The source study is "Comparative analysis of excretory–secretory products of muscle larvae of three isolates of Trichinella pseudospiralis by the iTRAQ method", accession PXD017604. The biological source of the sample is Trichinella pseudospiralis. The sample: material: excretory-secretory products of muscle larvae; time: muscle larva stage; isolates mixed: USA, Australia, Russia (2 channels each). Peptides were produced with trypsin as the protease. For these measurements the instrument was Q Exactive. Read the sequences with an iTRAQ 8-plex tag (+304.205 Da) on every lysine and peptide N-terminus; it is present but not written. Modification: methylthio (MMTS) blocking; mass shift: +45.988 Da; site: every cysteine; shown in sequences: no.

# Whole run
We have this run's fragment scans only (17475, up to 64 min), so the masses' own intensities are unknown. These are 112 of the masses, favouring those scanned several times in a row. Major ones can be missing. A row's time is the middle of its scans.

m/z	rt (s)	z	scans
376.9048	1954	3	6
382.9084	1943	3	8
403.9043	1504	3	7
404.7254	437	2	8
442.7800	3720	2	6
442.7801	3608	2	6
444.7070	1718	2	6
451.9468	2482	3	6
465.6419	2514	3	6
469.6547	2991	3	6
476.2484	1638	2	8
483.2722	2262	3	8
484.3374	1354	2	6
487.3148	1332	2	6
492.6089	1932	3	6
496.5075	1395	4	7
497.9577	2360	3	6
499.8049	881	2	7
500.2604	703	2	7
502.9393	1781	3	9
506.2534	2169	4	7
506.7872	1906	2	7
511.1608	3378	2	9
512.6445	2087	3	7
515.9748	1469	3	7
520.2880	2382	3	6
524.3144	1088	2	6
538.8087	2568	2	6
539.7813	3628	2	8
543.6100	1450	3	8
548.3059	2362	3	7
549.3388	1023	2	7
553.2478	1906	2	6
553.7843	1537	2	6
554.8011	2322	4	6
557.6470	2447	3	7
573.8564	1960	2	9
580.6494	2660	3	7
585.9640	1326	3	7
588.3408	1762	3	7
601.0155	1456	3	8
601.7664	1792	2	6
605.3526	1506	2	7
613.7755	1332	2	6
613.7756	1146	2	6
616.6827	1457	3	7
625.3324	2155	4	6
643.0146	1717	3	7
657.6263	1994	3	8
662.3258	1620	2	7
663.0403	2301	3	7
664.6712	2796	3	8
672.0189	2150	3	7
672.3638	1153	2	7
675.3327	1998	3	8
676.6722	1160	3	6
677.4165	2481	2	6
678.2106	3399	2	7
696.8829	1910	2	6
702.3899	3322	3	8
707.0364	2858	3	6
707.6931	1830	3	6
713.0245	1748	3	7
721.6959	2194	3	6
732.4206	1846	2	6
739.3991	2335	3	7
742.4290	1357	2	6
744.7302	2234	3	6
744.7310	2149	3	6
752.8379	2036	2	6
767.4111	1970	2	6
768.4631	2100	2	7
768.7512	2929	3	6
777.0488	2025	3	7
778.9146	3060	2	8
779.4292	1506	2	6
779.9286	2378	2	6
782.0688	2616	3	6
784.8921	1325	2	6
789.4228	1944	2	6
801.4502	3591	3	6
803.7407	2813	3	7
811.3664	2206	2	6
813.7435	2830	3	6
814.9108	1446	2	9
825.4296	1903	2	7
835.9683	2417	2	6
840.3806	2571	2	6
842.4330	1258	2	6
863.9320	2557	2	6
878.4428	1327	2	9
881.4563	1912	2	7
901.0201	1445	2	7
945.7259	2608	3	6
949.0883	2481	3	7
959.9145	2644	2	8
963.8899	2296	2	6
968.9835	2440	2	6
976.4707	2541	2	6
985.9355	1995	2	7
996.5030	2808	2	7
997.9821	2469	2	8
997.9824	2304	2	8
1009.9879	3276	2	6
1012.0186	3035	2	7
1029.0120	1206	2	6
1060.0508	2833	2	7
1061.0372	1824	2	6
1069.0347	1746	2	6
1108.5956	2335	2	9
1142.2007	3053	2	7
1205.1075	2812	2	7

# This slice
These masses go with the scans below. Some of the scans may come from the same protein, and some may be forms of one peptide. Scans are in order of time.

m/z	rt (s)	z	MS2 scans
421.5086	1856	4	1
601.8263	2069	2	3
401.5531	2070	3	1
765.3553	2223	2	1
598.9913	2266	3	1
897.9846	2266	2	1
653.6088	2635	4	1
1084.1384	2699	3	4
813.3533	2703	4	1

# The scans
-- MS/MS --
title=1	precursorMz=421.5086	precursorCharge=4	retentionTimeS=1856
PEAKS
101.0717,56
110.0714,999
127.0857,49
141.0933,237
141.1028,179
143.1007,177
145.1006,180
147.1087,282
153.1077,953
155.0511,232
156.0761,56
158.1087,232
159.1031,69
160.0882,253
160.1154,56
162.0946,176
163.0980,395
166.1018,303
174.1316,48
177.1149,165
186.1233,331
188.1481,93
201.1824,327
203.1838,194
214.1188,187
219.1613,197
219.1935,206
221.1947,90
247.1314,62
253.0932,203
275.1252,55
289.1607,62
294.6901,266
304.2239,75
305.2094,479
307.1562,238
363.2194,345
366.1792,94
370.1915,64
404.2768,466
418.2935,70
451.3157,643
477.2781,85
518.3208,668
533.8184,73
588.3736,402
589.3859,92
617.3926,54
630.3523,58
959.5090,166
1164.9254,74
Peak assignments:
ion	m/z
y1	451.3157
y2	588.3736
y2^2	294.6901
y3^2	363.2194
y5^2	477.2781
y6^2	533.8184
b1	404.2768
b2	518.3208
b3	617.3926
immonium H	110.0714
tag ion	305.2094
Candidates:
1) VNVILDHHK | 99%

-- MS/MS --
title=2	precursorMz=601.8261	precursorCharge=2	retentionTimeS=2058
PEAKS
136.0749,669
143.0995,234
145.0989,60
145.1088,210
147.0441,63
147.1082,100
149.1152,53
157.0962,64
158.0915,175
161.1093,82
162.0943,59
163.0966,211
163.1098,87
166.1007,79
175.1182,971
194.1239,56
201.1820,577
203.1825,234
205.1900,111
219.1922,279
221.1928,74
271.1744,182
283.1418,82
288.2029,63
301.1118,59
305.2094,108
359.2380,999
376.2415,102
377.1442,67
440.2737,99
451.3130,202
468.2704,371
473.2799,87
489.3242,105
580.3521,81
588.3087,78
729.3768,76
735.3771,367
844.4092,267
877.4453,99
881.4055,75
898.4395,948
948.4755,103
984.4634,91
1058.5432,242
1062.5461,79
Peak assignments:
ion	m/z
y1	175.1182
y2	288.2029
y3	359.2380
y5	588.3087
y6	735.3771
b1	468.2704
b3	729.3768
b4	844.4092
y1-NH3	158.0915
y2-NH3	271.1744
a1	440.2737
internal-NN[Deamidated]A	301.1118
internal-FNN[Deamidated]	377.1442
immonium Y	136.0749
tag ion	305.2094
Candidates:
1) YFNN[Deamidated]AIR | 95%

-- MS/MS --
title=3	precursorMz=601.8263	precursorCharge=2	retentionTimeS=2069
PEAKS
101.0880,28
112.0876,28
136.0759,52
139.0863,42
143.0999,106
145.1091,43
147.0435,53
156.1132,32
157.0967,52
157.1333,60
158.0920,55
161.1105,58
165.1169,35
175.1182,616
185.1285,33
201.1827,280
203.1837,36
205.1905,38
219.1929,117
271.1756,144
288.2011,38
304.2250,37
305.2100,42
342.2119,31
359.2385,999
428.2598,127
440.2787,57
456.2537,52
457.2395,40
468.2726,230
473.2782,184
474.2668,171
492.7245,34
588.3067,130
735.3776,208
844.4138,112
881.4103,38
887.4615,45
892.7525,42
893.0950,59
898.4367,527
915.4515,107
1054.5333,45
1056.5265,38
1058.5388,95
The same precursor as scan 2 and at about the same time. Shared peaks include that scan's b1, b4, y1, y2, y3, y5 and y6.
Peak assignments:
ion	m/z
y1	175.1182
y2	288.2011
y3	359.2385
y4	474.2668
y5	588.3067
y6	735.3776
b1	468.2726
b4	844.4138
b5	915.4515
y1-NH3	158.0920
y2-NH3	271.1756
y3-NH3	342.2119
y4-H2O	456.2537
y4-NH3	457.2395
b5-NH3	898.4367
a1	440.2787
internal-AI-CO	157.1333
internal-AI	185.1285
immonium R-NH3	112.0876
immonium Y	136.0759
tag ion	305.2100
Candidates:
1) YFNN[Deamidated]AIR | 90%
2) YFN[Deamidated]NAIR | 10%
The site of the modification is ambiguous.

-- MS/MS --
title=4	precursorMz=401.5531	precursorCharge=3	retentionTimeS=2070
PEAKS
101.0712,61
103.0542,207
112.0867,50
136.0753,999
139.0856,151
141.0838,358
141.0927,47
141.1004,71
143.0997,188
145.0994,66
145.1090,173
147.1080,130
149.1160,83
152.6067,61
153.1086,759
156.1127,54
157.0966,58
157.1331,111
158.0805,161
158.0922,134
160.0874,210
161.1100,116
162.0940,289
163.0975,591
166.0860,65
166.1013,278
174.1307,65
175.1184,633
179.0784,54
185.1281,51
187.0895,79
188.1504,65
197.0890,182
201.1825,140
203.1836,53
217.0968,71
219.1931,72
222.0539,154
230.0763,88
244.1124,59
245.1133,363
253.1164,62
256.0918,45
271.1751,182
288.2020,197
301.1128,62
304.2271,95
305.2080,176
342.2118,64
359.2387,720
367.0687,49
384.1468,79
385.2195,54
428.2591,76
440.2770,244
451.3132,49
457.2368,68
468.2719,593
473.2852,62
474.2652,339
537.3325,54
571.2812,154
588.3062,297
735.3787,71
The same neutral mass as scan 2, in a different charge state and at about the same time. Recurring here: scan 2's b1, y1, y2, y3, y5 and y6.
Peak assignments:
ion	m/z
y1	175.1184
y2	288.2020
y3	359.2387
y4	474.2652
y5	588.3062
y6	735.3787
b1	468.2719
y1-NH3	158.0922
y2-NH3	271.1751
y3-NH3	342.2118
y4-NH3	457.2368
y5-NH3	571.2812
a1	440.2770
internal-AI-CO	157.1331
internal-AI	185.1281
internal-NN[Deamidated]	230.0763
internal-NN[Deamidated]A	301.1128
immonium R-NH3	112.0867
immonium Y	136.0753
Candidates:
1) YFNN[Deamidated]AIR | 99%

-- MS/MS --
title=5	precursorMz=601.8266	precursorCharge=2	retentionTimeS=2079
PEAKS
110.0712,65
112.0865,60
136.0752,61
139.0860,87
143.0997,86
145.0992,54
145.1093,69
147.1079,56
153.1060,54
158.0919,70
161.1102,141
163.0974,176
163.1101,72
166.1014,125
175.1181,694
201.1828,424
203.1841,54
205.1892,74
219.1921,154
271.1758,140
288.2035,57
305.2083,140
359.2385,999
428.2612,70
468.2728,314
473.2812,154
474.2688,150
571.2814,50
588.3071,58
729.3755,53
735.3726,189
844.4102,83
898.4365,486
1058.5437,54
The same precursor as scan 3 and at about the same time. Recurring here: that scan's b1, b4, y1, y2, y3, y4, y5 and y6.
Peak assignments:
ion	m/z
y1	175.1181
y2	288.2035
y3	359.2385
y4	474.2688
y5	588.3071
y6	735.3726
b1	468.2728
b3	729.3755
b4	844.4102
y1-NH3	158.0919
y2-NH3	271.1758
y5-NH3	571.2814
immonium R-NH3	112.0865
immonium Y	136.0752
Candidates:
1) YFNN[Deamidated]AIR | 95%

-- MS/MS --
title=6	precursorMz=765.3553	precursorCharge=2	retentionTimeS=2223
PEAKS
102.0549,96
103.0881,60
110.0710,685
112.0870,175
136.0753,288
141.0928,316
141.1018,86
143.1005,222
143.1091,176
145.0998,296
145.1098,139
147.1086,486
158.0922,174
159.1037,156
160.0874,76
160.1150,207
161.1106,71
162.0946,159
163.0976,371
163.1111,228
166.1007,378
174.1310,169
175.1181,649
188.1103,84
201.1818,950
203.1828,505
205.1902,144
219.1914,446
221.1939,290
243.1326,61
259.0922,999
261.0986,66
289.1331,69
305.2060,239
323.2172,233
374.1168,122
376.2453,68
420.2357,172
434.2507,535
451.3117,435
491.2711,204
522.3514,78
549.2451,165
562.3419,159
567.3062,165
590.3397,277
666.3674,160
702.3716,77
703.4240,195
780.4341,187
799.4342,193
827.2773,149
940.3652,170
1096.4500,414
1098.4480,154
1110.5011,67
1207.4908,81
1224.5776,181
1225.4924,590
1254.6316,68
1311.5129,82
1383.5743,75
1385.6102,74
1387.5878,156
Peak assignments:
ion	m/z
y1	175.1181
y4	549.2451
y6	827.2773
y7	940.3652
y9	1096.4500
b1	434.2507
b2	491.2711
b3	590.3397
b4	703.4240
b7	1110.5011
y1-NH3	158.0922
y2-NH3	289.1331
a3	562.3419
immonium E	102.0549
immonium R-NH3	112.0870
Candidates:
1) EGVLCEENMR | 99%

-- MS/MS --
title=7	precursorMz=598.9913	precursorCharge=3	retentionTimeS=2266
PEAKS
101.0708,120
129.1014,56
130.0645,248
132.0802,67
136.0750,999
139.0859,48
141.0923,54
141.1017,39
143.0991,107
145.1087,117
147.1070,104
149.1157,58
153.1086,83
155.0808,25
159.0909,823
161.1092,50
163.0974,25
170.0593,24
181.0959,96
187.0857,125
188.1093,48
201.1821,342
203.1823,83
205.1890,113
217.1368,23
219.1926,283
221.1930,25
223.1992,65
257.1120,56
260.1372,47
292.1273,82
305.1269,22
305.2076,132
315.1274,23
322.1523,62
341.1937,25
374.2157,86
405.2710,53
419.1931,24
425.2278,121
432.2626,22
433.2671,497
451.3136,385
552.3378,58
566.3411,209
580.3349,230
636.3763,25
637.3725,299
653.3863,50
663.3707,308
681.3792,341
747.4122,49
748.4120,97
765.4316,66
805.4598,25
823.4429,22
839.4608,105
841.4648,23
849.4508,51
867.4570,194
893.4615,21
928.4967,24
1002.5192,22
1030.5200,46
Peak assignments:
ion	m/z
y1	451.3136
y2	566.3411
y3	637.3725
y4	765.4316
y5	928.4967
b1	433.2671
b2	580.3349
b3	681.3792
b4	867.4570
b5	1030.5200
y4-NH3	748.4120
y4-H2O^2	374.2157
b3-H2O	663.3707
b4-H2O	849.4508
a1	405.2710
a2	552.3378
a3	653.3863
a4	839.4608
a5	1002.5192
internal-YQ	292.1273
internal-QAD	315.1274
immonium Q	101.0708
immonium Y	136.0750
immonium W	159.0909
tag ion	305.2076
Candidates:
1) QFTWYQADK | 99%

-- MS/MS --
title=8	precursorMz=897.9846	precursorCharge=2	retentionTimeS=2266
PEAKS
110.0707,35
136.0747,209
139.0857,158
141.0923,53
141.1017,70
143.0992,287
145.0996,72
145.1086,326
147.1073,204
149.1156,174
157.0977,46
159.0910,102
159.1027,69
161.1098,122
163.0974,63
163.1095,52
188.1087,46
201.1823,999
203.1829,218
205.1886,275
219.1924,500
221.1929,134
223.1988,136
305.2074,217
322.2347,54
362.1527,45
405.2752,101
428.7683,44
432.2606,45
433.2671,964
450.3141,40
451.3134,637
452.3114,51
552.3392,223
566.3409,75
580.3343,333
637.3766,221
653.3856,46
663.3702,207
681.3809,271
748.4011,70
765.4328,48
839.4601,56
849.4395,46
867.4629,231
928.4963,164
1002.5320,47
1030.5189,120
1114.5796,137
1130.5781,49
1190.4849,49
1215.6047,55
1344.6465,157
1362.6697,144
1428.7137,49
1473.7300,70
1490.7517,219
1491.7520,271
The same neutral mass as scan 7, at another charge and at about the same time. Shared peaks include scan 7's b3, b4, b5, y1, y2, y3, y4 and y5.
Peak assignments:
ion	m/z
y1	451.3134
y2	566.3409
y3	637.3766
y4	765.4328
y5	928.4963
y6	1114.5796
b1	433.2671
b2	580.3343
b3	681.3809
b4	867.4629
b5	1030.5189
b8	1344.6465
y4-NH3	748.4011
b3-H2O	663.3702
b4-H2O	849.4395
a1	405.2752
a2	552.3392
a3	653.3856
a4	839.4601
a5	1002.5320
immonium Y	136.0747
immonium W	159.0910
tag ion	305.2074
Candidates:
1) QFTWYQADK | 99%

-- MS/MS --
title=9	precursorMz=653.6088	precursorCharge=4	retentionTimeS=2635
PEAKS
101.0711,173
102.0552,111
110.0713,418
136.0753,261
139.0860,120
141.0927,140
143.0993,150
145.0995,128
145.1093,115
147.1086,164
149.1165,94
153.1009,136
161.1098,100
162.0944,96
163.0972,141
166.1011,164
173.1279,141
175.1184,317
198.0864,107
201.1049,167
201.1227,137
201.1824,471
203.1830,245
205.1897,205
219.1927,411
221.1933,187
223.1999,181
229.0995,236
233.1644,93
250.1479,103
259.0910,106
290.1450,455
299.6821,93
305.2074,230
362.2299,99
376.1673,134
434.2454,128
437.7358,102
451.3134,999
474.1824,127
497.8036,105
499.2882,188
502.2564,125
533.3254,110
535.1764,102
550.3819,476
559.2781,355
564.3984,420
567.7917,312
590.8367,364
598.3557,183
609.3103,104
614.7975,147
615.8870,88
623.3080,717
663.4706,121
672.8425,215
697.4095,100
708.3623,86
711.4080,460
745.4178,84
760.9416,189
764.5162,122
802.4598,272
Peak assignments:
ion	m/z
y1	451.3134
y2	550.3819
y3	663.4706
b1	362.2299
b2	499.2882
b2^2	250.1479
b3	598.3557
b3^2	299.6821
b4	745.4178
b5^2	437.7358
b6^2	502.2564
b7^2	559.2781
b8^2	623.3080
b9^2	672.8425
b10^2	708.3623
b8-NH3^2	614.7975
internal-PMF	376.1673
immonium Q	101.0711
immonium E	102.0552
immonium H	110.0713
tag ion	305.2074
Candidates:
1) GHVFEENQVAGTPMFIVK | 99%

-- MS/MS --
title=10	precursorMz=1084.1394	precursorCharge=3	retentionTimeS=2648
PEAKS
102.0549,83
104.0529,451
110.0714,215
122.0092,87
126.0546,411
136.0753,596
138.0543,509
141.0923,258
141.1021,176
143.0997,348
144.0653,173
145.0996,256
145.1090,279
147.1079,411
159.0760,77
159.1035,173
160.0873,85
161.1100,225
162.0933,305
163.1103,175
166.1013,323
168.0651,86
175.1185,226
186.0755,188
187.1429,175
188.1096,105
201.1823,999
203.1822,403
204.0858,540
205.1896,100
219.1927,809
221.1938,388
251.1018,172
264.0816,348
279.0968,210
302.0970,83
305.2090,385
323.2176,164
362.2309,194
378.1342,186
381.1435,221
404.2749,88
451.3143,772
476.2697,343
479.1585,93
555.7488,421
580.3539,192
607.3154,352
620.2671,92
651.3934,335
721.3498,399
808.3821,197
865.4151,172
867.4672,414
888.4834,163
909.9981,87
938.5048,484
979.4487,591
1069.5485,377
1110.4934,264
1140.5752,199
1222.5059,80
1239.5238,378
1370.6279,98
Peak assignments:
ion	m/z
y1	451.3143
y2	580.3539
y3	651.3934
y5	867.4672
y6	938.5048
y7	1069.5485
y8	1140.5752
b1	362.2309
b2	476.2697
b3	607.3154
b4	721.3498
b5	808.3821
b6	865.4151
b7	979.4487
b8	1110.4934
b9	1239.5238
b9-NH3	1222.5059
internal-CTLD	479.1585
immonium E	102.0549
immonium M	104.0529
immonium Y	136.0753
tag ion	305.2090
Candidates:
1) GNMNSGNMECTLDYDNAMASEAEK isolated at M+1 | 85%
2) GNMNSGNMECTLDYDN[Deamidated]AMASEAEK | 10%
Deamidation and a 13C precursor both add about 1 Da.

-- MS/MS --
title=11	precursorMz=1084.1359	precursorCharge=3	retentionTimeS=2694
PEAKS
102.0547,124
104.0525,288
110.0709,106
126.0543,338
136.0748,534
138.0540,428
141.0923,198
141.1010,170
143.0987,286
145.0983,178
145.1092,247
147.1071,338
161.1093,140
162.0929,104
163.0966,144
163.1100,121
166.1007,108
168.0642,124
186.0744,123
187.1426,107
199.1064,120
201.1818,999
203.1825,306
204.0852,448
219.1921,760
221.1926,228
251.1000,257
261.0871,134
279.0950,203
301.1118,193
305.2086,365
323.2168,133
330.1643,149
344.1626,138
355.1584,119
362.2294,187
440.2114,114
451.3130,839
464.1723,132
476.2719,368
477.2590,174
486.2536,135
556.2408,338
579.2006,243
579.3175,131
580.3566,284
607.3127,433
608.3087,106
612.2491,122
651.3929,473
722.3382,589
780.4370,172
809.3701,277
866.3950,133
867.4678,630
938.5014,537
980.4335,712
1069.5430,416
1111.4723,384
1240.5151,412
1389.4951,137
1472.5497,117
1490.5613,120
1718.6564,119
Peak assignments:
ion	m/z
y1	451.3130
y2	580.3566
y3	651.3929
y4	780.4370
y5	867.4678
y6	938.5014
y7	1069.5430
b1	362.2294
b2	476.2719
b3	607.3127
b4	722.3382
b5	809.3701
b6	866.3950
b7	980.4335
b8	1111.4723
b9	1240.5151
b11	1490.5613
b13	1718.6564
b11-H2O	1472.5497
a3	579.3175
internal-DY-CO	251.1000
internal-ME	261.0871
internal-DY	279.0950
internal-DNA	301.1118
internal-TLD	330.1643
internal-YDNA	464.1723
immonium E	102.0547
immonium M	104.0525
immonium Y	136.0748
tag ion	305.2086
Candidates:
1) GNMN[Deamidated]SGNMECTLDYDNAMASEAEK | 98%

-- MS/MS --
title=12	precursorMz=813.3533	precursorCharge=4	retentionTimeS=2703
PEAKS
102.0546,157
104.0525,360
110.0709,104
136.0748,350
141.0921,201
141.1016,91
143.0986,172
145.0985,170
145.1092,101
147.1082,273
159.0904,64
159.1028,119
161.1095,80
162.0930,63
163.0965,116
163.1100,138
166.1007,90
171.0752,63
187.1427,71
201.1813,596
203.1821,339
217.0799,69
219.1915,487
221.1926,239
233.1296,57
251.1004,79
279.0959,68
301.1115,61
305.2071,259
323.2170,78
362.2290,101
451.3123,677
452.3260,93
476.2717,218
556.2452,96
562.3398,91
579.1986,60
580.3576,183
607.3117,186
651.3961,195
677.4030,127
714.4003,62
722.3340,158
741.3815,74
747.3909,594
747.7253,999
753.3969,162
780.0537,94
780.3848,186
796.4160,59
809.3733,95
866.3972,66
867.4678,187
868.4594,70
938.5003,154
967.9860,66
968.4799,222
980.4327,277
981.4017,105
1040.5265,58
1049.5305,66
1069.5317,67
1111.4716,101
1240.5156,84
The same neutral mass as scan 11, in a different charge state and at about the same time. Shared peaks include that scan's b8, b9, y1, y2, y3, y5, y6 and y7.
Peak assignments:
ion	m/z
y1	451.3123
y2	580.3576
y3	651.3961
y5	867.4678
y6	938.5003
y7	1069.5317
b1	362.2290
b2	476.2717
b3	607.3117
b4	722.3340
b5	809.3733
b6	866.3972
b7	980.4327
b8	1111.4716
b9	1240.5156
y2-H2O	562.3398
internal-DNA	301.1115
immonium E	102.0546
immonium M	104.0525
immonium Y	136.0748
Candidates:
1) GNMN[Deamidated]SGNMECTLDYDNAMASEAEK | 99%

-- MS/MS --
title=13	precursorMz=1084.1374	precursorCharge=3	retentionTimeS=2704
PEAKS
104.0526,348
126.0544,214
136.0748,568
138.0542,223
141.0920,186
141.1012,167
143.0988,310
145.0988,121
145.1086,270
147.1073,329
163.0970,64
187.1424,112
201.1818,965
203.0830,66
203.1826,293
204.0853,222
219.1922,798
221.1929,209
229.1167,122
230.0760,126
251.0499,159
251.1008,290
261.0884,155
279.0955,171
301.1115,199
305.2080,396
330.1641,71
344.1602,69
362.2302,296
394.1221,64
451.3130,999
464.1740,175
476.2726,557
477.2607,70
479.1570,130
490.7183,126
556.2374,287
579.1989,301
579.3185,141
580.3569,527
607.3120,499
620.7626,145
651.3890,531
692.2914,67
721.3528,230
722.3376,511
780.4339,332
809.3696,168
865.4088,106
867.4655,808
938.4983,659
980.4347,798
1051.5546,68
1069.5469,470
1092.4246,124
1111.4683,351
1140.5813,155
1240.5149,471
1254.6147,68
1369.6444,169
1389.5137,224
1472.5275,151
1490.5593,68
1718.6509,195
Same precursor as scan 11 and at about the same time. Shared peaks include scan 11's b13, y1, y2, y3, y4, y5, y6 and y7.
Peak assignments:
ion	m/z
y1	451.3130
y2	580.3569
y3	651.3890
y4	780.4339
y5	867.4655
y6	938.4983
y7	1069.5469
y8	1140.5813
y9	1254.6147
y10	1369.6444
b1	362.2302
b2	476.2726
b3	607.3120
b4	722.3376
b5	809.3696
b7	980.4347
b8	1111.4683
b9	1240.5149
b10	1389.5137
b11	1490.5593
b13	1718.6509
b11-H2O	1472.5275
a3	579.3185
internal-AM	203.0830
internal-LD	229.1167
internal-DN	230.0760
internal-CT	251.0499
internal-DY-CO	251.1008
internal-ME	261.0884
internal-DY	279.0955
internal-DNA	301.1115
internal-TLD	330.1641
internal-DYD	394.1221
internal-YDNA	464.1740
internal-CTLD	479.1570
immonium M	104.0526
immonium Y	136.0748
tag ion	305.2080
Candidates:
1) GNMN[Deamidated]SGNMECTLDYDNAMASEAEK | 85%
2) GNMNSGN[Deamidated]MECTLDYDNAMASEAEK | 10%
The site of the modification is ambiguous.

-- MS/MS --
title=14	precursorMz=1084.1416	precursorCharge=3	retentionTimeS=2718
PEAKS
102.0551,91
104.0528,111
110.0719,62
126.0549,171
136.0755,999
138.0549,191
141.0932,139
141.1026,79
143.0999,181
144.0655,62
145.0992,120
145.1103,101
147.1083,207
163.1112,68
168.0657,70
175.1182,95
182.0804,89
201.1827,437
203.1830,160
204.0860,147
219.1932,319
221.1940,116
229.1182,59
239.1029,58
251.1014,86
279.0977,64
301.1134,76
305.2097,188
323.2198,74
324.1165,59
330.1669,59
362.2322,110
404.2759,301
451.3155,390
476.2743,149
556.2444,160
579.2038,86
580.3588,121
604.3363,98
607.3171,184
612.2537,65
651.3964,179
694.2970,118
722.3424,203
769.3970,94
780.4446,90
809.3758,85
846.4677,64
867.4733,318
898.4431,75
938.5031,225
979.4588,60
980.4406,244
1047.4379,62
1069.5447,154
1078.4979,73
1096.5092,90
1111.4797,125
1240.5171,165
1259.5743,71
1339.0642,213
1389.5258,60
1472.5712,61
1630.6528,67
The same precursor as scan 13 and at about the same time. Recurring here: that scan's b10, y1, y2, y3, y4, y5, y6 and y7.
Peak assignments:
ion	m/z
y1	451.3155
y2	580.3588
y3	651.3964
y4	780.4446
y5	867.4733
y6	938.5031
y7	1069.5447
b1	362.2322
b2	476.2743
b3	607.3171
b4	722.3424
b5	809.3758
b7	980.4406
b8	1111.4797
b9	1240.5171
b10	1389.5258
b11-H2O	1472.5712
internal-LD	229.1182
internal-DY-CO	251.1014
internal-DY	279.0977
internal-DNA	301.1134
internal-TLD	330.1669
immonium E	102.0551
immonium M	104.0528
immonium Y	136.0755
tag ion	305.2097
Candidates:
1) GNMN[Deamidated]SGNMECTLDYDNAMASEAEK | 90%

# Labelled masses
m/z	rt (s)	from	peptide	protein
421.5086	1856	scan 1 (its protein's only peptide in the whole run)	VNVILDHHK	CD109 (rests on one peptide)
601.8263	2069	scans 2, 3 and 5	YFNN[Deamidated]AIR	scat
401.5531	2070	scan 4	YFNN[Deamidated]AIR	scat
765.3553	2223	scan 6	EGVLCEENMR	eef-2
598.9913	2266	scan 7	QFTWYQADK	scat
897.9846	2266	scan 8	QFTWYQADK	scat
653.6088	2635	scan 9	GHVFEENQVAGTPMFIVK	eef-2
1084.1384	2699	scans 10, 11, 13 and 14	GNMN[Deamidated]SGNMECTLDYDNAMASEAEK	scat
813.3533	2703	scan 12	GNMN[Deamidated]SGNMECTLDYDNAMASEAEK	scat

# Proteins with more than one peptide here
- Scans 2, 3, 4, 5, 7, 8, 10, 11, 12, 13 and 14: 3 peptides of Diphthine--ammonia ligase (scat, A0A0V1DXU6). These scans cover residues 50-73, 138-146 and 248-254 of its 2474 residues.
- Scans 6 and 9: 2 peptides of Elongation factor 2 (eef-2, A0A0V0Y7C1). These scans cover residues 690-699 and 769-786 of its 859 residues.